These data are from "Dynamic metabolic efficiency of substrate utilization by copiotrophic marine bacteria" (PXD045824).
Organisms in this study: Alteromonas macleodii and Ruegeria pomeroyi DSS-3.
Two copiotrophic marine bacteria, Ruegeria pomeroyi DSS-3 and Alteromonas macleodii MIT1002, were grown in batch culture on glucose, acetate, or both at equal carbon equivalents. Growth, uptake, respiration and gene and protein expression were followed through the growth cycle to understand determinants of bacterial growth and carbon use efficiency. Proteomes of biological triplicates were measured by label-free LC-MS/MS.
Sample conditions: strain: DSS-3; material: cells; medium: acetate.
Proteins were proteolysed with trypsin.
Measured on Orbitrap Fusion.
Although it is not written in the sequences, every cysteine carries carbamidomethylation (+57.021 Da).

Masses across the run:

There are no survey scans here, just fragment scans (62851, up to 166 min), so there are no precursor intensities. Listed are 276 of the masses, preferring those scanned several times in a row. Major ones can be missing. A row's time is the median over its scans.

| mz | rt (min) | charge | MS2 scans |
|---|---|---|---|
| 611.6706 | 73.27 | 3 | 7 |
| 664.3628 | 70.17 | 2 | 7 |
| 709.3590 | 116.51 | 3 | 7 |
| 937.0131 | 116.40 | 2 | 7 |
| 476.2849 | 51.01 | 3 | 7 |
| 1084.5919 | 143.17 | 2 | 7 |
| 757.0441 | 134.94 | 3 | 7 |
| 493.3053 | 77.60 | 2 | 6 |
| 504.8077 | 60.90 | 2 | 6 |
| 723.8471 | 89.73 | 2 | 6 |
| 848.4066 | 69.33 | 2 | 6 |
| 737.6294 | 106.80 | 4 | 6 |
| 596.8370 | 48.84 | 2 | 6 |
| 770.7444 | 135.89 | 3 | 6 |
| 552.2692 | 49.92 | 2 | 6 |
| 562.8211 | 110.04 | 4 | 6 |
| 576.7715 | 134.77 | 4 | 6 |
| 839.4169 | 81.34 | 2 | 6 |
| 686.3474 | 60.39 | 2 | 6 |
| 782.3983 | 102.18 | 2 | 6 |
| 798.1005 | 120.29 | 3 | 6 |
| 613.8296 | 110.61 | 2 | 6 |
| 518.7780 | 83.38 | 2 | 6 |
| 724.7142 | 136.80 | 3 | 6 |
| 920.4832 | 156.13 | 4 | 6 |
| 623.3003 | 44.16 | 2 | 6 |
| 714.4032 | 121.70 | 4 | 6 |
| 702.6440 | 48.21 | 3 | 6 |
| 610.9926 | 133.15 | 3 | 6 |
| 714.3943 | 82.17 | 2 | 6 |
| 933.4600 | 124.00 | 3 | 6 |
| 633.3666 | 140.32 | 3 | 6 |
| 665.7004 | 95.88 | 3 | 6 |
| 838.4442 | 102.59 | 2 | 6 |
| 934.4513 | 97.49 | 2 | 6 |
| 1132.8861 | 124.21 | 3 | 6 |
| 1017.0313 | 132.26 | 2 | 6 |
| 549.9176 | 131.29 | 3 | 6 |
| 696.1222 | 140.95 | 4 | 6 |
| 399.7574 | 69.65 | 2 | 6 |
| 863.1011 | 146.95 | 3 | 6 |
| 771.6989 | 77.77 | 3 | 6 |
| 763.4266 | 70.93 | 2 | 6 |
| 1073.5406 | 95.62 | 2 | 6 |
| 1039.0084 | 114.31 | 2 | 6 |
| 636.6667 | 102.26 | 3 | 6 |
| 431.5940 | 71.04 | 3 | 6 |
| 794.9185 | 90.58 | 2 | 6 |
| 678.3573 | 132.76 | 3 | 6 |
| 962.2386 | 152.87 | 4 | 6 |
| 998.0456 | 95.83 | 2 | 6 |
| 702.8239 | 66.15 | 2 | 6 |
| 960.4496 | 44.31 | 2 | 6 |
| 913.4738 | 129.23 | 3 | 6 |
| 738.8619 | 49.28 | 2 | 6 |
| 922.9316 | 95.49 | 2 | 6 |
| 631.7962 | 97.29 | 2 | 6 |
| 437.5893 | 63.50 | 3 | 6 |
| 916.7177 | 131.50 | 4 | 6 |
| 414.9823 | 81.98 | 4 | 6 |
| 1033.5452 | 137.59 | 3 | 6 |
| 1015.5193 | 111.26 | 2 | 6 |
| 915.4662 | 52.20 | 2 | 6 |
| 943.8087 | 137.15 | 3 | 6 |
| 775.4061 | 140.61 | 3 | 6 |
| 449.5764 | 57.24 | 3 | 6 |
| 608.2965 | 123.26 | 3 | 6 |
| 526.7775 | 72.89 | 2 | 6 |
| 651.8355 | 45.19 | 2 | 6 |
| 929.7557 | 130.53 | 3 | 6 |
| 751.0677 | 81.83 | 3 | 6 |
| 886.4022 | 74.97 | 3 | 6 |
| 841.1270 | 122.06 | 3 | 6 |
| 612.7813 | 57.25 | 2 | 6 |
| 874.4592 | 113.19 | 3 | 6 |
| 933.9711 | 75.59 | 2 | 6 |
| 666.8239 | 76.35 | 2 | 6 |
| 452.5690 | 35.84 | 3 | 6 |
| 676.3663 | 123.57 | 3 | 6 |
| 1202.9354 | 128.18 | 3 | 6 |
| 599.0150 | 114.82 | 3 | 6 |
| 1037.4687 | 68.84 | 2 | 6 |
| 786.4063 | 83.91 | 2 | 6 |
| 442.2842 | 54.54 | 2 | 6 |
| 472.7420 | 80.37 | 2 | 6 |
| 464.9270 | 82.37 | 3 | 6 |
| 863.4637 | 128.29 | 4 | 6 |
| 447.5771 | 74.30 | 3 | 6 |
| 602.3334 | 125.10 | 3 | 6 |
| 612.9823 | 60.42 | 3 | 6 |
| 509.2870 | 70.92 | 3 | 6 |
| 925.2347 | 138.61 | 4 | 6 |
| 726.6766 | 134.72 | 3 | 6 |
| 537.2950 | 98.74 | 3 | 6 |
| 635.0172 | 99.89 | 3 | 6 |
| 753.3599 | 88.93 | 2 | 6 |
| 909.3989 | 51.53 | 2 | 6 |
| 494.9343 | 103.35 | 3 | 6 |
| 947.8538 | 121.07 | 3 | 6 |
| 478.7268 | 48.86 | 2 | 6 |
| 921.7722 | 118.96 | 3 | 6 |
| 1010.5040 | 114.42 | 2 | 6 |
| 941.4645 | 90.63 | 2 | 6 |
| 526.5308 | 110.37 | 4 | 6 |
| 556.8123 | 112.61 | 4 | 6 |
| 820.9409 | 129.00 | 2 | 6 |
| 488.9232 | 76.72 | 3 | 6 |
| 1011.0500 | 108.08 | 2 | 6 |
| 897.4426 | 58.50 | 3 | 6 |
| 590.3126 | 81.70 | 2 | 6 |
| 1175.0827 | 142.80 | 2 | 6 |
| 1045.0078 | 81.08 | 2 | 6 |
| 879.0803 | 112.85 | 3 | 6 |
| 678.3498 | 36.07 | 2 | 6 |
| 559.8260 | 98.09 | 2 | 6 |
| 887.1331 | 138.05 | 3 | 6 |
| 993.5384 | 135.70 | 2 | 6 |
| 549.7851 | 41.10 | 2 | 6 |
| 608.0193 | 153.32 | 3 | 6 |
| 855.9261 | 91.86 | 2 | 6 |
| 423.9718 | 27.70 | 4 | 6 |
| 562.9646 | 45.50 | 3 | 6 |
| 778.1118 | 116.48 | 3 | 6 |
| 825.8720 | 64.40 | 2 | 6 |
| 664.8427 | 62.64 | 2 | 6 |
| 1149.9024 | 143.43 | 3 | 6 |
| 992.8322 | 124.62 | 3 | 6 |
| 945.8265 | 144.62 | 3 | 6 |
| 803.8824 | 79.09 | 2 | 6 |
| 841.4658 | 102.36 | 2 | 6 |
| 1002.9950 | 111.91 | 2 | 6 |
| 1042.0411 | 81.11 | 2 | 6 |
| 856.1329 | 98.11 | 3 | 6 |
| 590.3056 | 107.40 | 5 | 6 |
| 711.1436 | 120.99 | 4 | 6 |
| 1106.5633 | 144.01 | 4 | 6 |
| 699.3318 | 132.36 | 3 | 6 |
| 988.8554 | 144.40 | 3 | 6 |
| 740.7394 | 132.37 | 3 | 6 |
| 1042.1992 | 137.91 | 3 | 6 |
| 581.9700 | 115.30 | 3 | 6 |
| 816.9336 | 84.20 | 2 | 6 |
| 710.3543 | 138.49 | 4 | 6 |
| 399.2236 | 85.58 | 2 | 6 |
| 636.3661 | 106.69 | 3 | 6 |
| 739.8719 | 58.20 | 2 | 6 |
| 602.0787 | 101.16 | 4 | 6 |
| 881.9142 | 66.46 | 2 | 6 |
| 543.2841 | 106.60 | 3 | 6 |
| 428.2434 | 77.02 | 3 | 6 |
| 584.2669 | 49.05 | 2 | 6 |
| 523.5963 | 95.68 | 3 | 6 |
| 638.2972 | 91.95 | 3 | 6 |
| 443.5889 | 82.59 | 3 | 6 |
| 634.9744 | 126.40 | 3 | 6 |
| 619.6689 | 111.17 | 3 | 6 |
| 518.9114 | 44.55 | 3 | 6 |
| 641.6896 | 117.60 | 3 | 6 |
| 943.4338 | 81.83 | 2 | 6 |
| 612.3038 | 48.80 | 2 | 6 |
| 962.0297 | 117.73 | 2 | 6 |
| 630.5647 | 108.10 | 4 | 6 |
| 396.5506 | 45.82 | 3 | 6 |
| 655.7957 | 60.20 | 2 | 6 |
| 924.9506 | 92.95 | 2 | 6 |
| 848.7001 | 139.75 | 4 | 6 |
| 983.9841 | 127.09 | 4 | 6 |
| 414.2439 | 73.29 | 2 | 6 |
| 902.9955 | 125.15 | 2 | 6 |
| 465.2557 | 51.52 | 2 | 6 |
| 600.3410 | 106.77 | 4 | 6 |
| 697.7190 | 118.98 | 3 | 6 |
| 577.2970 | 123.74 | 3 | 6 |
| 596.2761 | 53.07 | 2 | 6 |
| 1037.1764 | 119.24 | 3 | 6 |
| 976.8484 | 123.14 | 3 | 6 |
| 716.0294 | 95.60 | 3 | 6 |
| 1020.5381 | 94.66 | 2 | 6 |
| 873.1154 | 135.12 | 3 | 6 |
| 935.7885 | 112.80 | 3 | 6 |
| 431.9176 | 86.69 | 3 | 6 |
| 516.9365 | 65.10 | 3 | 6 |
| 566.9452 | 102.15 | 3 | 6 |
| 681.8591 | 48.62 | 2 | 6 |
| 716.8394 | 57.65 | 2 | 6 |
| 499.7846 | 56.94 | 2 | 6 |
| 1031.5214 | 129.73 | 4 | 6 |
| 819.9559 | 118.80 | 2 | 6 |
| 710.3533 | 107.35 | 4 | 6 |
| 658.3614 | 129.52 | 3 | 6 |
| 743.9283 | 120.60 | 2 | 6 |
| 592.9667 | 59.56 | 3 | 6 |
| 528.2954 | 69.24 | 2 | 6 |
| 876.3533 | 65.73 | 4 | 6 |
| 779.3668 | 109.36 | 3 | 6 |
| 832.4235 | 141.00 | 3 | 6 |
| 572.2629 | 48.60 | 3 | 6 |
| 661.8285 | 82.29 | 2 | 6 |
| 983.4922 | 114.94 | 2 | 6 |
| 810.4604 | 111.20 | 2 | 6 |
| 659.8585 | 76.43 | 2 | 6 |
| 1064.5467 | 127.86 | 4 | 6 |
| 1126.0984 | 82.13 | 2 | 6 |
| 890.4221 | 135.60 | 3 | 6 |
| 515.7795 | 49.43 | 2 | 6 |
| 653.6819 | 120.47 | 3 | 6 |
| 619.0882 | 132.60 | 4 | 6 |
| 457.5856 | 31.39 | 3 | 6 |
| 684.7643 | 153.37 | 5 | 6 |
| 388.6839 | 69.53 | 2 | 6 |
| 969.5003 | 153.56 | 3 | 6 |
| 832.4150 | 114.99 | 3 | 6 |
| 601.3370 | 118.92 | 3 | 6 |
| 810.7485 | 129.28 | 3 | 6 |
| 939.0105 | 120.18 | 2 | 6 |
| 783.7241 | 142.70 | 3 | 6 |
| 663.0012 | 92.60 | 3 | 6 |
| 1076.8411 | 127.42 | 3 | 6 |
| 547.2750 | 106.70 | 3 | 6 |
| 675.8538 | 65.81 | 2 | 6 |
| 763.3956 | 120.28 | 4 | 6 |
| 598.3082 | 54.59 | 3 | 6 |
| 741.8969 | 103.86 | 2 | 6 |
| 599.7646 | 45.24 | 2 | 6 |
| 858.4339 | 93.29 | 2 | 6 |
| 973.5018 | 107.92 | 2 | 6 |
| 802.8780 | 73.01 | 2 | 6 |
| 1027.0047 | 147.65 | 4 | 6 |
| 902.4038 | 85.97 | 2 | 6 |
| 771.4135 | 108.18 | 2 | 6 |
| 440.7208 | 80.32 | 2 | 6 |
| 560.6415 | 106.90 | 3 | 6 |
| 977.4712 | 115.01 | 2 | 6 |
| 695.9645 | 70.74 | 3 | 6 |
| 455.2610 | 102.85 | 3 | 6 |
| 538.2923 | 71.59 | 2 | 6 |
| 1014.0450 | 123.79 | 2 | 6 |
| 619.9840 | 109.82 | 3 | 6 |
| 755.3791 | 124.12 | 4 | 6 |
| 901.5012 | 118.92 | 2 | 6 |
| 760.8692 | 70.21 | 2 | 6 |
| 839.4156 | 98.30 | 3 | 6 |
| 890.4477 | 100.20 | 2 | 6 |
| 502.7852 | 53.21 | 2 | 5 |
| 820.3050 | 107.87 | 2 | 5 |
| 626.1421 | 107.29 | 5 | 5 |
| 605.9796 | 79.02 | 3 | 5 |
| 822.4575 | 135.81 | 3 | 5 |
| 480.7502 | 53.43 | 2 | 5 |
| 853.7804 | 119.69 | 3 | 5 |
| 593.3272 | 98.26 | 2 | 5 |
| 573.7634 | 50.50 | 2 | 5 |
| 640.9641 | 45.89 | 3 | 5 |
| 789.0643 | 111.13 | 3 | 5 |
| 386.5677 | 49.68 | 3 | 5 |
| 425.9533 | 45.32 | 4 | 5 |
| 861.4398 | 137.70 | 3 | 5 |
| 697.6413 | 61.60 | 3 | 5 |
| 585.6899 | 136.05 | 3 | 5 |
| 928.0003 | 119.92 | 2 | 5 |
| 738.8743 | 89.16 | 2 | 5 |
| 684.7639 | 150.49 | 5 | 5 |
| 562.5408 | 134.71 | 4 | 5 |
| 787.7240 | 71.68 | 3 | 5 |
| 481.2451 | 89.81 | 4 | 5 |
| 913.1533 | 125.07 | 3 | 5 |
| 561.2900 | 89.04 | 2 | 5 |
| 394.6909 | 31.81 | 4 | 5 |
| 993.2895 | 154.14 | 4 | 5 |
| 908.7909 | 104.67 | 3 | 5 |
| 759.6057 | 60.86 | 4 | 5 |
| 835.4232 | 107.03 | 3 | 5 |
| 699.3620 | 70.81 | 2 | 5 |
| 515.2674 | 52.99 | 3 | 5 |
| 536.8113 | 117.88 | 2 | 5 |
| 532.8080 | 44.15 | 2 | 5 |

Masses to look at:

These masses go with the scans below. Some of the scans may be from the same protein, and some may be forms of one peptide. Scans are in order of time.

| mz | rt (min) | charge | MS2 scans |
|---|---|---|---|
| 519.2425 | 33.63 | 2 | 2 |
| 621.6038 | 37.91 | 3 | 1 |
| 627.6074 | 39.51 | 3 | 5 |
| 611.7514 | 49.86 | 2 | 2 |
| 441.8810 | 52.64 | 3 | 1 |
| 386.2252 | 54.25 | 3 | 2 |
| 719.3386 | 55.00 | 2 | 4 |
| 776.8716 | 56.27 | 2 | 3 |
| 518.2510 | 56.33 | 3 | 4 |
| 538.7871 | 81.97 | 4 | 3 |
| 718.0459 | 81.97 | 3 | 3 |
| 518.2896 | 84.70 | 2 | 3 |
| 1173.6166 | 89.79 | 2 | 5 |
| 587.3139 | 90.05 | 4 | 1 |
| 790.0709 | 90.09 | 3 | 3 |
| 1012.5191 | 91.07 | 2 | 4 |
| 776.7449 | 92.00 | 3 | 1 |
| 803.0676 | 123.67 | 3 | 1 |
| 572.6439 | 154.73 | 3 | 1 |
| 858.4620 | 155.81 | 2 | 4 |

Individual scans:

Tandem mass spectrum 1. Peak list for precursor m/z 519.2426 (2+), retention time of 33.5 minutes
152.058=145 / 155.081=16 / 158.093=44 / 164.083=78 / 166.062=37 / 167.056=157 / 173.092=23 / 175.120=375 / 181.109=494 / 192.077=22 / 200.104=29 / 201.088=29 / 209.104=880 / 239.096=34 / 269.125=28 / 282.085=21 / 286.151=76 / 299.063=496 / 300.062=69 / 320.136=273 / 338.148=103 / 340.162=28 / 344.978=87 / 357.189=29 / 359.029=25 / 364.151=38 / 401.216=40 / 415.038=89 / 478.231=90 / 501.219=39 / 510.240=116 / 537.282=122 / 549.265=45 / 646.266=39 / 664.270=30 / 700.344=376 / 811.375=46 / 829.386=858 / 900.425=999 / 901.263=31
Best hit: HAEYYAQR, probability 99%
From: NADH-dependent flavin oxidoreductase, Oye family (SPO2615, Q5LQ81)
Fragment ions: 158.093 = y1-NH3, 173.092 = internal-AE-CO, 175.120 = y1, 181.109 = a2, 200.104 = internal-AQ, 201.088 = internal-AE, 209.104 = b2, 286.151 = y2-NH3, 320.136 = b3-H2O, 338.148 = b3, 357.189 = y3-NH3, 364.151 = internal-AEY, 510.240 = p-H2O++, 537.282 = y4, 646.266 = b5-H2O, 664.270 = b5, 700.344 = y5, 811.375 = y6-H2O, 829.386 = y6, 900.425 = y7

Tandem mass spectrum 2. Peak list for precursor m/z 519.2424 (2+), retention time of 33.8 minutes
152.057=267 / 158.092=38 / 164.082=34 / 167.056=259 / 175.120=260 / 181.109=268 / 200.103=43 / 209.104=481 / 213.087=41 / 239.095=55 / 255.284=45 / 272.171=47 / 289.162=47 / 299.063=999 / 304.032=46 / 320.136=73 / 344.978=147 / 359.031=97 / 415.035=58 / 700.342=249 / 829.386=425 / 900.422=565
The same precursor as scan 1 and at about the same time. Recurring here: that scan's b2, y1, y5, y6 and y7.
Best hit: HAEYYAQR, probability 99%
From: NADH-dependent flavin oxidoreductase, Oye family (SPO2615, Q5LQ81)
Fragment ions: 158.092 = y1-NH3, 175.120 = y1, 181.109 = a2, 200.103 = internal-AQ, 209.104 = b2, 320.136 = b3-H2O, 700.342 = y5, 829.386 = y6, 900.422 = y7

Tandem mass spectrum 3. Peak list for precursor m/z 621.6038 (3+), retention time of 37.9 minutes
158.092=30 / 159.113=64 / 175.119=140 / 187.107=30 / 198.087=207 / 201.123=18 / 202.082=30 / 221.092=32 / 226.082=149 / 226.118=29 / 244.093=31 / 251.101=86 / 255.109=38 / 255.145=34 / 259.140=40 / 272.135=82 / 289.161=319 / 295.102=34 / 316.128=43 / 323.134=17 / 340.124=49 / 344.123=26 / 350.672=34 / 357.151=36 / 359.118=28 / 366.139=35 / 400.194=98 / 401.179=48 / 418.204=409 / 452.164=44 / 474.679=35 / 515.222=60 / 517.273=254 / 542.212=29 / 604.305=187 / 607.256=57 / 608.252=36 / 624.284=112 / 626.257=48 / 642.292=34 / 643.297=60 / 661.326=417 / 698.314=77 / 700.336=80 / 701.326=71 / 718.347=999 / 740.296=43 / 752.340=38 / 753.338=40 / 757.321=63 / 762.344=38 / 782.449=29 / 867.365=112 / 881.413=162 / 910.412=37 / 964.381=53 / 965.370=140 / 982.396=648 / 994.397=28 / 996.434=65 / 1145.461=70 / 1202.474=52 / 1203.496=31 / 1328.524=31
Best hit: D(-h2o)GANQRQDDYGGSVENR, probability 80%; or other, probability 20%
From: NADH-dependent flavin oxidoreductase, Oye family (SPO2615, Q5LQ81), if the peptide is right
Fragment ions: 158.092 = y1-NH3, 159.113 = internal-SV-CO, 175.119 = y1, 187.107 = internal-SV, 198.087 = a3, 202.082 = internal-GGS, 221.092 = internal-YG, 226.082 = b3, 244.093 = internal-QD, 259.140 = y4++, 272.135 = y2-NH3, 289.161 = y2, 340.124 = b4, 350.672 = y7-H2O++, 359.118 = internal-QDD, 400.194 = y3-H2O, 401.179 = y3-NH3, 418.204 = y3, 515.222 = internal-RQDD, 517.273 = y4, 604.305 = y5, 607.256 = b6-NH3, 624.284 = b6, 661.326 = y6, 698.314 = y12++, 700.336 = y7-H2O, 701.326 = y7-NH3, 718.347 = y7, 752.340 = b7, 753.338 = y13-H2O++, 762.344 = y13++, 867.365 = b8, 881.413 = y8, 964.381 = b9-H2O, 965.370 = b9-NH3, 982.396 = b9, 996.434 = y9, 1145.461 = b10, 1202.474 = b11, 1328.524 = b13-H2O

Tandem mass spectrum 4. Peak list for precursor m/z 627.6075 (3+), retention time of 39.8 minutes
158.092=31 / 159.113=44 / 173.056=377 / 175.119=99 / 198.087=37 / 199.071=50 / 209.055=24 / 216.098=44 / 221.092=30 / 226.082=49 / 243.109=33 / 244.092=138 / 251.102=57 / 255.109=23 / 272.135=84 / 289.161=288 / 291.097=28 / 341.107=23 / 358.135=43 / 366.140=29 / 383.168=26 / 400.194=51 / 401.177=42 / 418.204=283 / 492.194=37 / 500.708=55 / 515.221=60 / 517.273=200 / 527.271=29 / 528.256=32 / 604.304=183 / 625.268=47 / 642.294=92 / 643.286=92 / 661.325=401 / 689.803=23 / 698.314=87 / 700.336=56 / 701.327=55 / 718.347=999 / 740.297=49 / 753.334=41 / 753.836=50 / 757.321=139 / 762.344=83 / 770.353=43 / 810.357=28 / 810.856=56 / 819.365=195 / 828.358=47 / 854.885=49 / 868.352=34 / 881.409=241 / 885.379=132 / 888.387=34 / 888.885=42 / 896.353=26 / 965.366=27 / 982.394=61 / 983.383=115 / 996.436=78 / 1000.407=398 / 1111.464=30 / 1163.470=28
Best hit: DGANQRQDDYGGSVENR, probability 99%
From: NADH-dependent flavin oxidoreductase, Oye family (SPO2615, Q5LQ81)
Fragment ions: 158.092 = y1-NH3, 173.056 = b2, 175.119 = y1, 216.098 = a3, 221.092 = internal-YG, 226.082 = b3-H2O, 243.109 = internal-NQ, 244.092 = b3, 272.135 = y2-NH3, 289.161 = y2, 341.107 = b4-NH3, 358.135 = b4, 400.194 = y3-H2O, 401.177 = y3-NH3, 418.204 = y3, 492.194 = b9-NH3++, 500.708 = b9++, 515.221 = internal-RQDD, 517.273 = y4, 527.271 = internal-NQRQ, 604.304 = y5, 625.268 = b6-NH3, 642.294 = b6, 661.325 = y6, 689.803 = y12-NH3++, 698.314 = y12++, 700.336 = y7-H2O, 701.327 = y7-NH3, 718.347 = y7, 753.836 = y13-NH3++, 762.344 = y13++, 770.353 = b7, 810.357 = y14-H2O++, 810.856 = y14-NH3++, 819.365 = y14++, 854.885 = y15++, 868.352 = b8-NH3, 881.409 = y8, 885.379 = b8, 982.394 = b9-H2O, 983.383 = b9-NH3, 996.436 = y9, 1000.407 = b9, 1111.464 = y10, 1163.470 = b10

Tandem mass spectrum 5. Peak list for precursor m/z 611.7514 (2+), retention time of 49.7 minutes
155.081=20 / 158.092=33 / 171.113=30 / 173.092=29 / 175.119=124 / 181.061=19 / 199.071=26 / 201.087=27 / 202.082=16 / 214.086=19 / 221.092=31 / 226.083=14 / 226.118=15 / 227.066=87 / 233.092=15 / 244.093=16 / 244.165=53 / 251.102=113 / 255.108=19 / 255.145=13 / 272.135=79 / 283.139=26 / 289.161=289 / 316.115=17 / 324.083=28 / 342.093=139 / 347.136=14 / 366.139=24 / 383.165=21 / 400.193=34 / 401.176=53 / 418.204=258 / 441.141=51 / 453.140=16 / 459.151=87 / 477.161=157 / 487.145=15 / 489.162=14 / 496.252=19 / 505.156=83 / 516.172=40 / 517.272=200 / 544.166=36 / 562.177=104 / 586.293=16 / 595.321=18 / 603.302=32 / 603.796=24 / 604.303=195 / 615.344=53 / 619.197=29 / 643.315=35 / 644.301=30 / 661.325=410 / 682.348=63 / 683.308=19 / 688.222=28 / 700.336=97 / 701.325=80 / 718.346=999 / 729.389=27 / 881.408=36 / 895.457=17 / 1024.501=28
Against scan 4, this peptide measures about 658.31 Da lighter. Shared peaks include that scan's y1, y2, y3, y4, y5, y6, y7 and y8. Moved by the same mass: that scan's b8 to 227.066 (b2 here), b9 to 342.093 (b3 here), b10 to 505.156 (b4 here).
Best hit: (pyro)-QDDYGGSVENR, probability 99%
From: NADH-dependent flavin oxidoreductase, Oye family (SPO2615, Q5LQ81)
Fragment ions: 158.092 = y1-NH3, 175.119 = y1, 199.071 = a2, 202.082 = internal-GGS, 221.092 = internal-YG, 226.083 = internal-EN-H2O, 227.066 = b2, 244.093 = internal-EN, 272.135 = y2-NH3, 289.161 = y2, 324.083 = b3-H2O, 342.093 = b3, 400.193 = y3-H2O, 401.176 = y3-NH3, 418.204 = y3, 477.161 = a4, 487.145 = b4-H2O, 505.156 = b4, 517.272 = y4, 544.166 = b5-H2O, 562.177 = b5, 586.293 = y5-H2O, 604.303 = y5, 619.197 = b6, 643.315 = y6-H2O, 644.301 = y6-NH3, 661.325 = y6, 688.222 = b7-H2O, 700.336 = y7-H2O, 701.325 = y7-NH3, 718.346 = y7, 881.408 = y8
Further peaks fit a co-eluting peptide: QAENVSVYSAR (2+), giving 496.252 = y4, 595.321 = y5, 682.348 = y6, 895.457 = y8, 1024.501 = y9

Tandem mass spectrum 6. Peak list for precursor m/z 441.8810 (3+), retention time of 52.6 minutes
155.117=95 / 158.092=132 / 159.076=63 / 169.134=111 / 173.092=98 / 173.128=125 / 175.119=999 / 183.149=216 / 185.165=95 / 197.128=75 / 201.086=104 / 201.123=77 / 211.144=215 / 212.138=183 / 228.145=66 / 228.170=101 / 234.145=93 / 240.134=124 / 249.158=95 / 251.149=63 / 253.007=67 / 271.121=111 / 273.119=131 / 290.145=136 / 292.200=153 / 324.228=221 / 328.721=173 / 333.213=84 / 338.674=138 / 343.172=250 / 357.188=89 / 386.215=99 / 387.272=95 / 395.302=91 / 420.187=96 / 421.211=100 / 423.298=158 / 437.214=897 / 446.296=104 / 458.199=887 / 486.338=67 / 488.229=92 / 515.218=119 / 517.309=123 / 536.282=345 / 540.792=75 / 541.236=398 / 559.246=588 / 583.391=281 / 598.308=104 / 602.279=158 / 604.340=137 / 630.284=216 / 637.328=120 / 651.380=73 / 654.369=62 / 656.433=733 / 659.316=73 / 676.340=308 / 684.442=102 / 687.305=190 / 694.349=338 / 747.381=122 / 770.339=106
Best hit: RADDTAGTVFDR, probability 99%
From: NADH-dependent flavin oxidoreductase, Oye family (SPO2615, Q5LQ81)
Fragment ions: 158.092 = y1-NH3, 159.076 = internal-GT, 173.092 = internal-TA, 173.128 = internal-TV-CO, 175.119 = y1, 201.123 = internal-TV, 228.145 = b2, 271.121 = b5-H2O++, 273.119 = y2-NH3, 290.145 = y2, 338.674 = y6-H2O++, 343.172 = b3, 420.187 = y3-NH3, 437.214 = y3, 458.199 = b4, 536.282 = y4, 541.236 = b5-H2O, 559.246 = b5, 630.284 = b6, 637.328 = y5, 676.340 = y6-H2O, 687.305 = b7, 694.349 = y6, 747.381 = y7-H2O, 770.339 = b8-H2O

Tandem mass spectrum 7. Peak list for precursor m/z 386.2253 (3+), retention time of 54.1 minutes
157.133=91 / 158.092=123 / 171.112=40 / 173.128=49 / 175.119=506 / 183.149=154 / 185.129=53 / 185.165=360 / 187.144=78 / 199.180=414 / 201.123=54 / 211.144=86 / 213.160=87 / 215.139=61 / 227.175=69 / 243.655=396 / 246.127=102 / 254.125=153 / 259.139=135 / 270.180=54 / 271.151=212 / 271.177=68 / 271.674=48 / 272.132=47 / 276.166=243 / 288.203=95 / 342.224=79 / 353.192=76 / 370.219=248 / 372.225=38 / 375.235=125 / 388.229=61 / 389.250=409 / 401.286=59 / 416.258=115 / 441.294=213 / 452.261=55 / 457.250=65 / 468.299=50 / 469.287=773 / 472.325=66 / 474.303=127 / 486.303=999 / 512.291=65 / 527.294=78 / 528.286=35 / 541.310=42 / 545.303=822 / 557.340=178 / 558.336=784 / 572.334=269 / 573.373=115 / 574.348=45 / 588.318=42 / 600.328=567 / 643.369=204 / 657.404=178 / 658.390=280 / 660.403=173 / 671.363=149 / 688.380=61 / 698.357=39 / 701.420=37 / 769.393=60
Best hit: NRVVMAPLTR, probability 99%
From: NADH-dependent flavin oxidoreductase, Oye family (SPO2615, Q5LQ81)
Fragment ions: 158.092 = y1-NH3, 175.119 = y1, 183.149 = internal-PL-CO, 187.144 = internal-LT-CO, 211.144 = internal-PL, 215.139 = internal-LT, 243.655 = y4++, 254.125 = b2-NH3, 259.139 = y2-NH3, 271.151 = b2, 276.166 = y2, 342.224 = a3, 353.192 = b3-NH3, 370.219 = b3, 372.225 = y3-NH3, 389.250 = y3, 441.294 = a4, 452.261 = b4-NH3, 469.287 = b4, 486.303 = y4, 557.340 = y5, 572.334 = a5, 600.328 = b5, 643.369 = a6, 671.363 = b6, 688.380 = y6

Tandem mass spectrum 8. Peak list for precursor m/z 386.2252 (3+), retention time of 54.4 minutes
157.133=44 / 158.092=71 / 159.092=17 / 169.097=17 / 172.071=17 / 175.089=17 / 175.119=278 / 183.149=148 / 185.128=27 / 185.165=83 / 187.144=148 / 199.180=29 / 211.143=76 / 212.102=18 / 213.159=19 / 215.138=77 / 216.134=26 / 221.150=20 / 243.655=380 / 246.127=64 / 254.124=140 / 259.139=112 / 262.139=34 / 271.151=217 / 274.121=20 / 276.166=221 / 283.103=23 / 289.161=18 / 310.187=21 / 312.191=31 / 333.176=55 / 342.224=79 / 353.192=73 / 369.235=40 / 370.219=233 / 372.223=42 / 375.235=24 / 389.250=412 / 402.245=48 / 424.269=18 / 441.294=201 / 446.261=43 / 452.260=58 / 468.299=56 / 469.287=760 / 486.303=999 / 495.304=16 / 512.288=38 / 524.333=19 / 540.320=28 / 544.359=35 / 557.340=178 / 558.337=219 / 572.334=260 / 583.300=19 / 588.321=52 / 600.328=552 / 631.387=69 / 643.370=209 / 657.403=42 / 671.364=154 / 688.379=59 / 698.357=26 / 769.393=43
The same precursor as scan 7 and at about the same time. The peaks in common include scan 7's b6, y1, y2, y3, y4, y4++, y5 and y6.
Best hit: NRVVMAPLTR, probability 99%
From: NADH-dependent flavin oxidoreductase, Oye family (SPO2615, Q5LQ81)
Fragment ions: 158.092 = y1-NH3, 169.097 = internal-AP, 175.119 = y1, 183.149 = internal-PL-CO, 187.144 = internal-LT-CO, 211.143 = internal-PL, 215.138 = internal-LT, 243.655 = y4++, 254.124 = b2-NH3, 259.139 = y2-NH3, 271.151 = b2, 276.166 = y2, 312.191 = internal-PLT, 342.224 = a3, 353.192 = b3-NH3, 370.219 = b3, 372.223 = y3-NH3, 389.250 = y3, 441.294 = a4, 452.260 = b4-NH3, 469.287 = b4, 486.303 = y4, 557.340 = y5, 572.334 = a5, 583.300 = b5-NH3, 600.328 = b5, 643.370 = a6, 671.364 = b6, 688.379 = y6

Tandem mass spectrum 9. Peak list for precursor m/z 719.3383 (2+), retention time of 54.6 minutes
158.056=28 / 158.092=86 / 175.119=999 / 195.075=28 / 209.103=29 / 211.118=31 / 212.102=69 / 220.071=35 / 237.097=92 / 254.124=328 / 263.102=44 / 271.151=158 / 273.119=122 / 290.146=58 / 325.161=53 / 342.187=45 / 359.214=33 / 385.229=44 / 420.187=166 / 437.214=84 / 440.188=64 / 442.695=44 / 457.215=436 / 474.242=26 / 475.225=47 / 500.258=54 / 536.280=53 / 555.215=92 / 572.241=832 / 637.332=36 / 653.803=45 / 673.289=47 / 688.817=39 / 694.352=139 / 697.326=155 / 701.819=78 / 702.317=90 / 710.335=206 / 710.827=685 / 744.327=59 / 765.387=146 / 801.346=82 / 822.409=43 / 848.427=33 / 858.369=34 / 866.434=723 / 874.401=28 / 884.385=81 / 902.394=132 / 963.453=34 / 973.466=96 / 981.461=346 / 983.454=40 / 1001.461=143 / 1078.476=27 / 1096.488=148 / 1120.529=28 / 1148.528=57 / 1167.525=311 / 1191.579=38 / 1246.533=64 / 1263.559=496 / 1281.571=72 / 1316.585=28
Relative to scan 6, the neutral mass is about 114.04 Da heavier. Shared peaks include that scan's y1, y2, y3, y4, y5 and y6. Shifted by that mass: that scan's b2 to 342.187 (b3 here), b3 to 457.215 (b4 here), b4 to 572.241 (b5 here), b5 to 673.289 (b6 here), b6 to 744.327 (b7 here).
Best hit: NRADDTAGTVFDR, probability 99%
From: NADH-dependent flavin oxidoreductase, Oye family (SPO2615, Q5LQ81)
Fragment ions: 158.092 = y1-NH3, 175.119 = y1, 254.124 = b2-NH3, 263.102 = internal-FD, 271.151 = b2, 273.119 = y2-NH3, 290.146 = y2, 325.161 = b3-NH3, 342.187 = b3, 420.187 = y3-NH3, 437.214 = y3, 440.188 = b4-NH3, 442.695 = b9-H2O++, 457.215 = b4, 536.280 = y4, 555.215 = b5-NH3, 572.241 = b5, 637.332 = y5, 653.803 = y12-NH3++, 673.289 = b6, 694.352 = y6, 710.335 = p-H2O++, 710.827 = p-NH3++, 744.327 = b7, 765.387 = y7, 801.346 = b8, 848.427 = y8-H2O, 866.434 = y8, 874.401 = a9, 884.385 = b9-H2O, 902.394 = b9, 963.453 = y9-H2O, 973.466 = a10, 981.461 = y9, 983.454 = b10-H2O, 1001.461 = b10, 1078.476 = y10-H2O, 1096.488 = y10, 1120.529 = a11, 1148.528 = b11, 1167.525 = y11, 1246.533 = b12-NH3, 1263.559 = b12

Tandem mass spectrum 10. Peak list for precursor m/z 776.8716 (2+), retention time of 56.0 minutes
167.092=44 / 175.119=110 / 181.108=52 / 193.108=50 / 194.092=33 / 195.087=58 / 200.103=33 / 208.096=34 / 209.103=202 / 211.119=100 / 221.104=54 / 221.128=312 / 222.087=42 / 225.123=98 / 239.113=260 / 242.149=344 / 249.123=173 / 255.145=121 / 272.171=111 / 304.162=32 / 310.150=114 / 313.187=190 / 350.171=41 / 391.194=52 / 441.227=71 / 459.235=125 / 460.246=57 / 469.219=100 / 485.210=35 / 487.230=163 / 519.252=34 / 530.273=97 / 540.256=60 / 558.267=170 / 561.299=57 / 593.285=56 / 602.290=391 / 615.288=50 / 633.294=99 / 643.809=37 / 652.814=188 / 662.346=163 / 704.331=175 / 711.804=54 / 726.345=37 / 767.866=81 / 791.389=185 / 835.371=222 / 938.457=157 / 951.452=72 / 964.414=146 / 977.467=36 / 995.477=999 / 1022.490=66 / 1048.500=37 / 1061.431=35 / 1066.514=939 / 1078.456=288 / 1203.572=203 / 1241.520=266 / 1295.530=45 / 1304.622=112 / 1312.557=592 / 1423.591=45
Best hit: TFTHAGFETTSTPR, probability 99%
From: NADH-dependent flavin oxidoreductase, Oye family (SPO2615, Q5LQ81)
Fragment ions: 175.119 = y1, 181.108 = internal-HA-CO, 209.103 = internal-HA, 211.119 = internal-TH-CO, 221.104 = internal-TH-H2O, 221.128 = a2, 239.113 = internal-TH, 249.123 = b2, 255.145 = y2-NH3, 272.171 = y2, 310.150 = internal-THA, 350.171 = b3, 459.235 = a4, 460.246 = y4, 469.219 = b4-H2O, 487.230 = b4, 530.273 = a5, 540.256 = b5-H2O, 558.267 = b5, 561.299 = y5, 593.285 = y11-H2O++, 602.290 = y11++, 615.288 = b6, 643.809 = y12-H2O++, 652.814 = y12++, 662.346 = y6, 726.345 = y13++, 767.866 = p-H2O++, 791.389 = y7, 938.457 = y8, 977.467 = y9-H2O, 995.477 = y9, 1048.500 = y10-H2O, 1066.514 = y10, 1203.572 = y11, 1304.622 = y12
Further peaks fit a co-eluting peptide: IQAYNEMANQSER (2+), giving 242.149 = b2, 304.162 = y2, 313.187 = b3, 391.194 = y3, 519.252 = y4, 633.294 = y5, 704.331 = y6, 835.371 = y7, 964.414 = y8, 1078.456 = y9, 1241.520 = y10, 1312.557 = y11

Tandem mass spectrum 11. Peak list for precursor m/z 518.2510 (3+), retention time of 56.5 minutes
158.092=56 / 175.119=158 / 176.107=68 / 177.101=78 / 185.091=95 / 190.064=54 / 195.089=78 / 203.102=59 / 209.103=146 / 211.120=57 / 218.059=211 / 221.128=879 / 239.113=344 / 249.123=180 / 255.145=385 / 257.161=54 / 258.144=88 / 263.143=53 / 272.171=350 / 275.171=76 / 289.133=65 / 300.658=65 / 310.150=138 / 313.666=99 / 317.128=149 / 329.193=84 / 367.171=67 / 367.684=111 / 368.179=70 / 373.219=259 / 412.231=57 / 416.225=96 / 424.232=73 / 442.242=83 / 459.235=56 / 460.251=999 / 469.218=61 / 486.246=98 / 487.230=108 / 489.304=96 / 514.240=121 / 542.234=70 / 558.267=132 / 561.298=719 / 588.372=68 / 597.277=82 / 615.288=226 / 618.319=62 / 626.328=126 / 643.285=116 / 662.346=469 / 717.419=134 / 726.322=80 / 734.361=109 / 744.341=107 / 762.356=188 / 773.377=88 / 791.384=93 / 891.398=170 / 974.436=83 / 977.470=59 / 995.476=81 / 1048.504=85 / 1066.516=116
The same neutral mass as scan 10, in a different charge state and at about the same time. Recurring here: that scan's y1, y2, y4, y5, y6, y7, y9 and y10.
Best hit: TFTHAGFETTSTPR, probability 99%
From: NADH-dependent flavin oxidoreductase, Oye family (SPO2615, Q5LQ81)
Fragment ions: 158.092 = y1-NH3, 175.119 = y1, 185.091 = internal-TT-H2O, 203.102 = internal-TT, 209.103 = internal-HA, 211.120 = internal-TH-CO, 221.128 = a2, 239.113 = internal-TH, 249.123 = b2, 255.145 = y2-NH3, 272.171 = y2, 310.150 = internal-THA, 367.171 = internal-THAG, 373.219 = y3, 442.242 = y4-H2O, 459.235 = a4, 460.251 = y4, 469.218 = b4-H2O, 487.230 = b4, 558.267 = b5, 561.298 = y5, 597.277 = b6-H2O, 615.288 = b6, 662.346 = y6, 734.361 = a7, 744.341 = b7-H2O, 762.356 = b7, 773.377 = y7-H2O, 791.384 = y7, 891.398 = b8, 974.436 = b9-H2O, 977.470 = y9-H2O, 995.476 = y9, 1048.504 = y10-H2O, 1066.516 = y10

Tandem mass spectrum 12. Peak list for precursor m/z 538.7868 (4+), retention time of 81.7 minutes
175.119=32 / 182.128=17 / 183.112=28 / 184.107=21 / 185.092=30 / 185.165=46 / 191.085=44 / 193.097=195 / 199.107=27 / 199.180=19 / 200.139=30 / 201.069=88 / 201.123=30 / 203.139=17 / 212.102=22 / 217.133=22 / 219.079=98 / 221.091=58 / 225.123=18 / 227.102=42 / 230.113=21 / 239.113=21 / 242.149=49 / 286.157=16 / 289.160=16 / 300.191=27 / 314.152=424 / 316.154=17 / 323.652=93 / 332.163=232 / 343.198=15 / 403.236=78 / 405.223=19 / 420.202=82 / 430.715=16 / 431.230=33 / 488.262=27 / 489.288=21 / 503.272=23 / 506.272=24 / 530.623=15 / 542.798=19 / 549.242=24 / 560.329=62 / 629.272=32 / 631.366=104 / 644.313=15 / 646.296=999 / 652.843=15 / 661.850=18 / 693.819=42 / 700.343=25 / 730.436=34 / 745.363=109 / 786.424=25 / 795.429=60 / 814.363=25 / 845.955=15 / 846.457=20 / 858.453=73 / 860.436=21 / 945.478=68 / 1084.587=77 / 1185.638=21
Best hit: GYIQTPGIHTPEQVAAWRK, probability 99%
From: NADH-dependent flavin oxidoreductase, Oye family (SPO2615, Q5LQ81)
Fragment ions: 193.097 = a2, 221.091 = b2, 489.288 = y3, 530.623 = y14+++, 542.798 = y9++, 560.329 = y4, 631.366 = y5, 652.843 = y11-H2O++, 661.850 = y11++, 730.436 = y6, 786.424 = y14-H2O++, 795.429 = y14++, 845.955 = y15++, 846.457 = y15++ 13C, 1084.587 = y9, 1185.638 = y10

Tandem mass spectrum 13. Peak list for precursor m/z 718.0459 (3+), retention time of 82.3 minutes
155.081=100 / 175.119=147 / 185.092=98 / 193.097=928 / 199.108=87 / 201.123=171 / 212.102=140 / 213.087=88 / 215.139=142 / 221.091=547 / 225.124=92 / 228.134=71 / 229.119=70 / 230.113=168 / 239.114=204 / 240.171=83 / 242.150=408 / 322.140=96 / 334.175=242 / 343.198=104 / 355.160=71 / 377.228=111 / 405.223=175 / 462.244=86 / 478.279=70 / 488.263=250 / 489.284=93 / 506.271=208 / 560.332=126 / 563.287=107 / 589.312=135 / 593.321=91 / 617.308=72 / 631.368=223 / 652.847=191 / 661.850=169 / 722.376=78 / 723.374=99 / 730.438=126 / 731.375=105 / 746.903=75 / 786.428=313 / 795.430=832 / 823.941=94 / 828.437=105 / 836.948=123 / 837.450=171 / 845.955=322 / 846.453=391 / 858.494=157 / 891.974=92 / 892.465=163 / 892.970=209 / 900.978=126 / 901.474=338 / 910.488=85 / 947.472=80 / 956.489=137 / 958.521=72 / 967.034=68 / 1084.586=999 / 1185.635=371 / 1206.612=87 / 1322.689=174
The same neutral mass as scan 12, at another charge. The peaks in common include that scan's y4, y5, y6, y9, y10, y11++, y14++ and y15++.
Best hit: GYIQTPGIHTPEQVAAWRK, probability 99%
From: NADH-dependent flavin oxidoreductase, Oye family (SPO2615, Q5LQ81)
Fragment ions: 155.081 = internal-PG, 193.097 = a2, 199.108 = internal-TP, 212.102 = internal-QT-H2O, 221.091 = b2, 228.134 = internal-QV, 230.113 = internal-QT, 239.114 = internal-HT, 242.150 = internal-IQ, 334.175 = b3, 343.198 = internal-IQT, 355.160 = internal-PEQ, 405.223 = internal-PGIH, 506.271 = internal-PGIHT, 560.332 = y4, 563.287 = b5, 593.321 = y10++, 631.368 = y5, 652.847 = y11-H2O++, 661.850 = y11++, 730.438 = y6, 746.903 = y13++, 786.428 = y14-H2O++, 795.430 = y14++, 836.948 = y15-H2O++, 837.450 = y15-NH3++, 845.955 = y15++, 846.453 = y15++ 13C, 858.494 = y7, 900.978 = y16-H2O++, 901.474 = y16-NH3++, 1084.586 = y9, 1185.635 = y10, 1322.689 = y11

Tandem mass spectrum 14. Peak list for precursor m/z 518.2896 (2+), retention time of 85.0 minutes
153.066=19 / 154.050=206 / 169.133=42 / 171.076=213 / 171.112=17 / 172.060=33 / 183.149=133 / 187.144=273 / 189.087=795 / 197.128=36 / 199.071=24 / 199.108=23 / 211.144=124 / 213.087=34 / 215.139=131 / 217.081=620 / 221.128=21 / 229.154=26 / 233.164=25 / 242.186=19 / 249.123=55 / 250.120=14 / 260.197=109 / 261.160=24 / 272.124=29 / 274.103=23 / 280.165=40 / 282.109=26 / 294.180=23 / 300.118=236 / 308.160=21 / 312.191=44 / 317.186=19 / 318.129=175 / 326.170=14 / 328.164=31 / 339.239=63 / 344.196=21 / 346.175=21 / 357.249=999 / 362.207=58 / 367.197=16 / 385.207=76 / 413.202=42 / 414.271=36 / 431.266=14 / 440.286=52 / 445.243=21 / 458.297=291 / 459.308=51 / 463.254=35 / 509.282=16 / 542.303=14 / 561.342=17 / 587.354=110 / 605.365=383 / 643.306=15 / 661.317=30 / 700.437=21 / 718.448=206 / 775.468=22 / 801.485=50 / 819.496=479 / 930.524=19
Best hit: SETLFTPLK, probability 99%
From: NADH-dependent flavin oxidoreductase, Oye family (SPO2615, Q5LQ81)
Fragment ions: 171.112 = internal-TP-CO, 183.149 = internal-PL-CO, 187.144 = internal-TL-CO, 189.087 = a2, 197.128 = internal-TL-H2O, 199.071 = b2-H2O, 199.108 = internal-TP, 211.144 = internal-PL, 215.139 = internal-TL, 217.081 = b2, 221.128 = internal-FT-CO, 233.164 = internal-LF-CO, 242.186 = y2-H2O, 249.123 = internal-FT, 260.197 = y2, 261.160 = internal-LF, 294.180 = y5-H2O++, 300.118 = b3-H2O, 312.191 = internal-TPL, 318.129 = b3, 328.164 = internal-FTP-H2O, 339.239 = y3-H2O, 344.196 = internal-TLF-H2O, 346.175 = internal-FTP, 357.249 = y3, 362.207 = internal-TLF, 413.202 = b4-H2O, 440.286 = y4-H2O, 458.297 = y4, 463.254 = internal-TLFT, 509.282 = p-H2O++, 587.354 = y5-H2O, 605.365 = y5, 661.317 = b6-H2O, 700.437 = y6-H2O, 718.448 = y6, 801.485 = y7-H2O, 819.496 = y7, 930.524 = y8-H2O

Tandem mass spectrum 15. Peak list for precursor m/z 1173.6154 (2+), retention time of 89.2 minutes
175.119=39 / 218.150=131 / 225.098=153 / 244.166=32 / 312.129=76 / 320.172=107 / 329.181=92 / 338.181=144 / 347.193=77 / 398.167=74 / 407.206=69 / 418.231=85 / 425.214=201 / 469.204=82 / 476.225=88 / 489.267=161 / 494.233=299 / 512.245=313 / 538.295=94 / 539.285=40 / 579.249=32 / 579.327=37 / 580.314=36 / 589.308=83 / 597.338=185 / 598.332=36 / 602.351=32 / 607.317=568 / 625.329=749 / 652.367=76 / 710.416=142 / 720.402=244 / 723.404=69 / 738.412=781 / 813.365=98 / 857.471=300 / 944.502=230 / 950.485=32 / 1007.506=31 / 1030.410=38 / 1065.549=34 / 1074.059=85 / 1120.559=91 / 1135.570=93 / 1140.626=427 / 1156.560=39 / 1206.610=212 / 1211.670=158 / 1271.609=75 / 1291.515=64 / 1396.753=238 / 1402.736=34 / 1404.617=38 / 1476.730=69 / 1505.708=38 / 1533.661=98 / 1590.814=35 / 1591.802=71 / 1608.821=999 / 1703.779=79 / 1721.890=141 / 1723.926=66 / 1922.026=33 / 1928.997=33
Best hit: ISHSSLLPDGQAPVSPSAIAAEAK, probability 99%
From: NADH-dependent flavin oxidoreductase, Oye family (SPO2615, Q5LQ81)
Fragment ions: 218.150 = y2, 225.098 = internal-SH, 312.129 = internal-SHS, 320.172 = b3-H2O, 329.181 = y3-H2O, 338.181 = b3, 347.193 = y3, 398.167 = internal-PDGQ, 407.206 = b4-H2O, 418.231 = y4, 425.214 = b4, 469.204 = internal-PDGQA, 489.267 = y5, 494.233 = b5-H2O, 512.245 = b5, 539.285 = internal-PVSPSA, 597.338 = y13-H2O++, 602.351 = y6, 607.317 = b6-H2O, 625.329 = b6, 710.416 = a7, 720.402 = b7-H2O, 738.412 = b7, 857.471 = y9, 944.502 = y10, 950.485 = b9, 1007.506 = b10, 1135.570 = b11, 1140.626 = y12, 1206.610 = b12, 1211.670 = y13, 1396.753 = y15, 1402.736 = b14, 1590.814 = y17-H2O, 1591.802 = y17-NH3, 1608.821 = y17, 1721.890 = y18, 1922.026 = y20, 1928.997 = b20

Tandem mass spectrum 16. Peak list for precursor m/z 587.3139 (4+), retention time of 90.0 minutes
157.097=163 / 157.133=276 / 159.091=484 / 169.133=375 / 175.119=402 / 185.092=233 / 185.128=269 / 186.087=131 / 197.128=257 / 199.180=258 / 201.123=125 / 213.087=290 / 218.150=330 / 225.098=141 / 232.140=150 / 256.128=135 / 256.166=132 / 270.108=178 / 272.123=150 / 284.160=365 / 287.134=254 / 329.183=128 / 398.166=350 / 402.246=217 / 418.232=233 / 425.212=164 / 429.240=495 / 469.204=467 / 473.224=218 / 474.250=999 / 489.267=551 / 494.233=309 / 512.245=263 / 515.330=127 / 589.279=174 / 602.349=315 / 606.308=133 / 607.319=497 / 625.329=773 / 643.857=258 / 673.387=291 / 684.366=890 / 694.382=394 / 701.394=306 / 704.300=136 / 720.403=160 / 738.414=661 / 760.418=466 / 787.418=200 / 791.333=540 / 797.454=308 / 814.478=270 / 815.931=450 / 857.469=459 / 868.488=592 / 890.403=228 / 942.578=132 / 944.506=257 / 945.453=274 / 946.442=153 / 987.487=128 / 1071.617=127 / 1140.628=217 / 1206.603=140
The same neutral mass as scan 15, in a different charge state. Recurring here: that scan's b12, y2, y4, y5, y6, y9, y10 and y12.
Best hit: ISHSSLLPDGQAPVSPSAIAAEAK, probability 99%
From: NADH-dependent flavin oxidoreductase, Oye family (SPO2615, Q5LQ81)
Fragment ions: 201.123 = b2, 218.150 = y2, 256.128 = internal-PSA, 256.166 = internal-AIA, 270.108 = internal-PDG, 272.123 = internal-SPS, 284.160 = internal-PVS, 329.183 = y3-H2O, 398.166 = internal-PDGQ, 418.232 = y4, 425.212 = b4, 429.240 = y9++, 469.204 = internal-PDGQA, 489.267 = y5, 494.233 = b5-H2O, 512.245 = b5, 602.349 = y6, 607.319 = b6-H2O, 625.329 = b6, 673.387 = y7, 720.403 = b7-H2O, 738.414 = b7, 760.418 = y8, 857.469 = y9, 944.506 = y10, 1140.628 = y12, 1206.603 = b12
Further peaks fit a co-eluting peptide: MGWTSQEKLDAIVQR (3+), giving 175.119 = y1, 402.246 = y3, 515.330 = y4, 701.394 = y6, 814.478 = y7, 942.578 = y8, 1071.617 = y9

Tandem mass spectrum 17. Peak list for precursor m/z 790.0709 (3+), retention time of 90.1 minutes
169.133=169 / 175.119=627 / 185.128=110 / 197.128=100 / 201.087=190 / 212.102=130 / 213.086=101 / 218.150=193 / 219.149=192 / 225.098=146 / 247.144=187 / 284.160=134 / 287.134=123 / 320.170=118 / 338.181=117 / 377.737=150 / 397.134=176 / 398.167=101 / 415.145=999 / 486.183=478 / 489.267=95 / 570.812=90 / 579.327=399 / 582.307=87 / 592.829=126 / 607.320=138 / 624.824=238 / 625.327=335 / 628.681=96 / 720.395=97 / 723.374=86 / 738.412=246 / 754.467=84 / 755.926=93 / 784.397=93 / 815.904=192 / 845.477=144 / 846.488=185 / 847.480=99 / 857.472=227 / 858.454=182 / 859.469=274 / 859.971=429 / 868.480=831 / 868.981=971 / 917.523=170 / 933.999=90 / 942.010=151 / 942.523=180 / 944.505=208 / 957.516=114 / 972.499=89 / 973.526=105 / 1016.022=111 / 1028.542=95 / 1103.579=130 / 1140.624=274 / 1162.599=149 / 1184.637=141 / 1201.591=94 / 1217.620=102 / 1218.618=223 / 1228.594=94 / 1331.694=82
Best hit: ISHSSLLPDGQAPVSPSAIAAEAK + a sodium ion in place of a proton (+21.982 Da) (site open), probability 40%; or other, probability 60%
From: NADH-dependent flavin oxidoreductase, Oye family (SPO2615, Q5LQ81), if the peptide is right
Fragment ions: 218.150 = y2, 284.160 = internal-PVS, 320.170 = b3-H2O, 338.181 = b3, 489.267 = y5, 570.812 = y12++, 607.320 = b6-H2O, 625.327 = b6, 723.374 = y22+++, 738.412 = b7, 784.397 = p-NH3+++, 815.904 = y17++, 857.472 = y9, 944.505 = y10, 972.499 = y20++, 1016.022 = y21++, 1140.624 = y12, 1228.594 = b12

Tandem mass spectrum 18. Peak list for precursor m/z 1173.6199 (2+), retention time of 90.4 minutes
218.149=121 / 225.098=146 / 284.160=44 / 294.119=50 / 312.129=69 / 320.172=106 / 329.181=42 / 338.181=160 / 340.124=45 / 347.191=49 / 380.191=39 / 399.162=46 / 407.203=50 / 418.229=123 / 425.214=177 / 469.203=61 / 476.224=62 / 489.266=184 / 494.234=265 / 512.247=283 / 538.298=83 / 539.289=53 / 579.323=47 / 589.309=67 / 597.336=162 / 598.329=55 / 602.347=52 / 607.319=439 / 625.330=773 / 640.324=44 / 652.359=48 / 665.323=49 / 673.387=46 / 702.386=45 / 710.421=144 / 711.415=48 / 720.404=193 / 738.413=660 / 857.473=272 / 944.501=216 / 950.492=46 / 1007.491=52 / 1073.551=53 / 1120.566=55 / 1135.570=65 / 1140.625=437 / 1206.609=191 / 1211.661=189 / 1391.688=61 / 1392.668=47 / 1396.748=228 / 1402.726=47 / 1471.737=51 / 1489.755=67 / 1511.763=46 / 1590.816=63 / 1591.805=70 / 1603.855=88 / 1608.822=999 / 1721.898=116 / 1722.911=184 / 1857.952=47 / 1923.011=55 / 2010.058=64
The same neutral mass as scan 16, in a different charge state and at about the same time. Shared peaks include that scan's y2, y4, y5, y6, y7, y9, y10 and y12.
Best hit: ISHSSLLPDGQAPVSPSAIAAEAK, probability 99%
From: NADH-dependent flavin oxidoreductase, Oye family (SPO2615, Q5LQ81)
Fragment ions: 218.149 = y2, 225.098 = internal-SH, 284.160 = internal-PVS, 294.119 = internal-SHS-H2O, 312.129 = internal-SHS, 320.172 = b3-H2O, 329.181 = y3-H2O, 338.181 = b3, 347.191 = y3, 399.162 = internal-SHSS, 407.203 = b4-H2O, 418.229 = y4, 425.214 = b4, 469.203 = internal-PDGQA, 489.266 = y5, 494.234 = b5-H2O, 512.247 = b5, 597.336 = y13-H2O++, 602.347 = y6, 607.319 = b6-H2O, 625.330 = b6, 673.387 = y7, 710.421 = a7, 720.404 = b7-H2O, 738.413 = b7, 857.473 = y9, 944.501 = y10, 950.492 = b9, 1073.551 = y22++, 1135.570 = b11, 1140.625 = y12, 1206.609 = b12, 1211.661 = y13, 1396.748 = y15, 1402.726 = b14, 1471.737 = b15-H2O, 1489.755 = b15, 1511.763 = y16, 1590.816 = y17-H2O, 1591.805 = y17-NH3, 1608.822 = y17, 1721.898 = y18, 1722.911 = y18 13C, 1857.952 = b19

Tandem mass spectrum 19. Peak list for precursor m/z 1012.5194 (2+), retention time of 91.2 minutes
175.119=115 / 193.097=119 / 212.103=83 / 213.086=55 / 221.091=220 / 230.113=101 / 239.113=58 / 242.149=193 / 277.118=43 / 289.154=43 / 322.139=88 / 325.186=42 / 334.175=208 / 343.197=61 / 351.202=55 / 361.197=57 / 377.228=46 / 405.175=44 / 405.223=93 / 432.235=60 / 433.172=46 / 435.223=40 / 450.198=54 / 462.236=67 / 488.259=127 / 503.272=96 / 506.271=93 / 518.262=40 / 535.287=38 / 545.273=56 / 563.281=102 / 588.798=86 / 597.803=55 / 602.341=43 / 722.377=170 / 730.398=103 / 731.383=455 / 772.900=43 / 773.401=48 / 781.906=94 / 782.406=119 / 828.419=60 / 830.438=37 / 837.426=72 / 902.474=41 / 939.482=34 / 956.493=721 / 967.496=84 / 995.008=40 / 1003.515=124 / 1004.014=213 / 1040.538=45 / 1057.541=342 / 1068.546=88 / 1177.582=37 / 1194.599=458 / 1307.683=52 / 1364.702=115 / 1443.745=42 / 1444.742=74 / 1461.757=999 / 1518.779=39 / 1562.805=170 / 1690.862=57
Against scan 13, the neutral mass is about 128.09 Da lighter. Recurring here: that scan's b2, b3 and b5. Shifted by that mass: scan 13's y4 to 432.235 (y3 here), y5 to 503.272 (y4 here), y6 to 602.341 (y5 here), y7 to 730.398 (y6 here), y9 to 956.493 (y8 here).
Best hit: GYIQTPGIHTPEQVAAWR, probability 99%
From: NADH-dependent flavin oxidoreductase, Oye family (SPO2615, Q5LQ81)
Fragment ions: 175.119 = y1, 193.097 = a2, 212.103 = internal-QT-H2O, 221.091 = b2, 230.113 = internal-QT, 239.113 = internal-HT, 242.149 = internal-IQ, 325.186 = internal-IQT-H2O, 334.175 = b3, 343.197 = internal-IQT, 361.197 = y2, 405.223 = internal-PGIH, 432.235 = y3, 462.236 = b4, 503.272 = y4, 506.271 = internal-PGIHT, 535.287 = a5, 545.273 = b5-H2O, 563.281 = b5, 588.798 = y10-H2O++, 597.803 = y10++, 602.341 = y5, 722.377 = y13-H2O++, 730.398 = y6, 731.383 = y13++, 772.900 = y14-H2O++, 773.401 = y14-H2O++ 13C, 781.906 = y14++, 782.406 = y14++ 13C, 830.438 = b8, 837.426 = y15-NH3++, 902.474 = y16++, 956.493 = y8, 967.496 = b9, 1003.515 = p-H2O++, 1004.014 = p-NH3++, 1057.541 = y9, 1068.546 = b10, 1177.582 = y10-NH3, 1194.599 = y10, 1307.683 = y11, 1364.702 = y12, 1443.745 = y13-H2O, 1444.742 = y13-NH3, 1461.757 = y13, 1562.805 = y14, 1690.862 = y15

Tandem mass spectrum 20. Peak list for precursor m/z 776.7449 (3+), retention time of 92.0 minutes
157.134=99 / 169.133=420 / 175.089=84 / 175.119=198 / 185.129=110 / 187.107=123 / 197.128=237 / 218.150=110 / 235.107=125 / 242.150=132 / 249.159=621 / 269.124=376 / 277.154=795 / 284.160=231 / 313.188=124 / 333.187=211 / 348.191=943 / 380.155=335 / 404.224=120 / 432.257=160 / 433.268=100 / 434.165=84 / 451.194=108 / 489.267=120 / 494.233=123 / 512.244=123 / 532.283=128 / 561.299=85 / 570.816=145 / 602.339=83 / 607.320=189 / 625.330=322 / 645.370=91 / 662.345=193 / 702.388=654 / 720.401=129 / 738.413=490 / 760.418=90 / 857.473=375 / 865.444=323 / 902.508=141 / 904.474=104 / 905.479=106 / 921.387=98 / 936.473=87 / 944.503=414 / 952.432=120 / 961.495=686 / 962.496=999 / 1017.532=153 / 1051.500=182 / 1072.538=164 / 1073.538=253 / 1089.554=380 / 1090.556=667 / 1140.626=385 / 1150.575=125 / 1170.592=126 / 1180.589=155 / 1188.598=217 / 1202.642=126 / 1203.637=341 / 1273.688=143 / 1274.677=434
Best hit: ISHSSLLPD(-h2o)GQAPVSPSAIAAEAK, probability 35%; or other, probability 65%
From: NADH-dependent flavin oxidoreductase, Oye family (SPO2615, Q5LQ81), if the peptide is right
Fragment ions: 218.150 = y2, 284.160 = internal-PVS, 380.155 = internal-PD(-h2o)GQ, 451.194 = internal-PD(-h2o)GQA, 489.267 = y5, 494.233 = b5-H2O, 512.244 = b5, 570.816 = y12++, 607.320 = b6-H2O, 625.330 = b6, 720.401 = b7-H2O, 738.413 = b7, 760.418 = y8, 857.473 = y9, 944.503 = y10, 1140.626 = y12, 1170.592 = b12-H2O, 1188.598 = b12

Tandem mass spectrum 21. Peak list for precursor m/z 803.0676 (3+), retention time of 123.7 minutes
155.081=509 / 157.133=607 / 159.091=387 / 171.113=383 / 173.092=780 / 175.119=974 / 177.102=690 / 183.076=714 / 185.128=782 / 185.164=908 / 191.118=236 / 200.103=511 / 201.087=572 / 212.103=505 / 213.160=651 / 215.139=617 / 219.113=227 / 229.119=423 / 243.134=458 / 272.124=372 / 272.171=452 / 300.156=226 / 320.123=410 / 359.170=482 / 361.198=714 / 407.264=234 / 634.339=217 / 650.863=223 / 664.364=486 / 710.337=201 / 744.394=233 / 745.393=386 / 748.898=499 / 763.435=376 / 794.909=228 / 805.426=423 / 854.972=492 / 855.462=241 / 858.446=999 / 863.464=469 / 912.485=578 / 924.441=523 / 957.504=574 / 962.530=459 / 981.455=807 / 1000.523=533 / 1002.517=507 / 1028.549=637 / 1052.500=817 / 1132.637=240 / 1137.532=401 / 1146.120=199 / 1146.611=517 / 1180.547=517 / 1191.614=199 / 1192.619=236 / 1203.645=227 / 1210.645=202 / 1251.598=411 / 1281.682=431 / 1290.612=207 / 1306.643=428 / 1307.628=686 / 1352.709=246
Best hit: EAGFDGVEIHAANGYLVEQFLK, probability 90%
From: NADH-dependent flavin oxidoreductase, Oye family (SPO2615, Q5LQ81)
Fragment ions: 173.092 = a2, 183.076 = b2-H2O, 201.087 = b2, 407.264 = y3, 664.364 = y5, 745.393 = y13++, 763.435 = y6, 1210.645 = y10, 1281.682 = y11, 1352.709 = y12

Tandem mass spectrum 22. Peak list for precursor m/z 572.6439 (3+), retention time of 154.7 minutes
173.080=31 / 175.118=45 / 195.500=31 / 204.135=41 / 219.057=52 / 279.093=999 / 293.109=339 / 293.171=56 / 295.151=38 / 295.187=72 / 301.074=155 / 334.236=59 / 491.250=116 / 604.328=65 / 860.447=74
Best hit: ASAGLLITEGAQISAEGK, probability 60%; or other, probability 40%
From: NADH-dependent flavin oxidoreductase, Oye family (SPO2615, Q5LQ81), if the peptide is right
Fragment ions: 204.135 = y2, 491.250 = y5, 604.328 = y6, 860.447 = y9

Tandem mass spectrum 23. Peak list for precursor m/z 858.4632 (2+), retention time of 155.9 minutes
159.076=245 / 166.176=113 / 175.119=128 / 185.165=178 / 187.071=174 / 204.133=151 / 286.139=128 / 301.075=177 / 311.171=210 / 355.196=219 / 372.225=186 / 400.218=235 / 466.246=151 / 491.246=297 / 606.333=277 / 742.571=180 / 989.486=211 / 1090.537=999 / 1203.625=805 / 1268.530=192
Best hit: ASAGLLITEGAQISAEGK, probability 90%
From: NADH-dependent flavin oxidoreductase, Oye family (SPO2615, Q5LQ81)
Fragment ions: 159.076 = b2, 187.071 = internal-EG, 204.133 = y2, 372.225 = a5, 400.218 = b5, 491.246 = y5, 989.486 = y10, 1090.537 = y11, 1203.625 = y12

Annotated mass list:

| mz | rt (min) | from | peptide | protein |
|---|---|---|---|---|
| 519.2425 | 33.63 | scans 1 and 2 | HAEYYAQR | NADH-dependent flavin oxidoreductase, Oye family (Q5LQ81) |
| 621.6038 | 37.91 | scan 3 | D(-h2o)GANQRQDDYGGSVENR (uncertain) | NADH-dependent flavin oxidoreductase, Oye family (Q5LQ81), if the peptide is right |
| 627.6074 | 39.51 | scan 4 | DGANQRQDDYGGSVENR | NADH-dependent flavin oxidoreductase, Oye family (Q5LQ81) |
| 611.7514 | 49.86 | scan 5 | (pyro)-QDDYGGSVENR | NADH-dependent flavin oxidoreductase, Oye family (Q5LQ81) |
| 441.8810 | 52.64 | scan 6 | RADDTAGTVFDR | NADH-dependent flavin oxidoreductase, Oye family (Q5LQ81) |
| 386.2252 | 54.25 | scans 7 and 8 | NRVVMAPLTR | NADH-dependent flavin oxidoreductase, Oye family (Q5LQ81) |
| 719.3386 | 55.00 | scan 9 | NRADDTAGTVFDR | NADH-dependent flavin oxidoreductase, Oye family (Q5LQ81) |
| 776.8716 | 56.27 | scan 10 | TFTHAGFETTSTPR | NADH-dependent flavin oxidoreductase, Oye family (Q5LQ81) |
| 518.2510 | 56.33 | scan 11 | TFTHAGFETTSTPR | NADH-dependent flavin oxidoreductase, Oye family (Q5LQ81) |
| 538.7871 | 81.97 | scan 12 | GYIQTPGIHTPEQVAAWRK | NADH-dependent flavin oxidoreductase, Oye family (Q5LQ81) |
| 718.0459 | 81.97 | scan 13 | GYIQTPGIHTPEQVAAWRK | NADH-dependent flavin oxidoreductase, Oye family (Q5LQ81) |
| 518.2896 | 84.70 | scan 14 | SETLFTPLK | NADH-dependent flavin oxidoreductase, Oye family (Q5LQ81) |
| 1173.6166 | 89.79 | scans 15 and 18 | ISHSSLLPDGQAPVSPSAIAAEAK | NADH-dependent flavin oxidoreductase, Oye family (Q5LQ81) |
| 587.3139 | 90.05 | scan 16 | ISHSSLLPDGQAPVSPSAIAAEAK | NADH-dependent flavin oxidoreductase, Oye family (Q5LQ81) |
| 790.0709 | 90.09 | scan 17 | ISHSSLLPDGQAPVSPSAIAAEAK, carrying a sodium ion in place of a proton (+21.982 Da) at an undetermined site (only a guess) | NADH-dependent flavin oxidoreductase, Oye family (Q5LQ81), if the peptide is right |
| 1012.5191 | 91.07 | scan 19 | GYIQTPGIHTPEQVAAWR | NADH-dependent flavin oxidoreductase, Oye family (Q5LQ81) |
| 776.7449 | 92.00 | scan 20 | ISHSSLLPD(-h2o)GQAPVSPSAIAAEAK (only a guess) | NADH-dependent flavin oxidoreductase, Oye family (Q5LQ81), if the peptide is right |
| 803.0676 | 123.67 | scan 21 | EAGFDGVEIHAANGYLVEQFLK | NADH-dependent flavin oxidoreductase, Oye family (Q5LQ81) |
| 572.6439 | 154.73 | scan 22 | ASAGLLITEGAQISAEGK (uncertain) | NADH-dependent flavin oxidoreductase, Oye family (Q5LQ81), if the peptide is right |
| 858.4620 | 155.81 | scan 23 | ASAGLLITEGAQISAEGK | NADH-dependent flavin oxidoreductase, Oye family (Q5LQ81) |

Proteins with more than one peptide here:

- Scans 1, 2, 4, 5, 6, 7, 8, 9, 10, 11, 12, 13, 14, 15, 16, 18, 19, 21 and 23: 13 peptides of NADH-dependent flavin oxidoreductase, Oye family (SPO2615, Q5LQ81). These scans cover residues 2-10, 18-85, 107-144 and 167-205 of its 358 residues. Scans 3, 17, 20 and 22 may belong here too.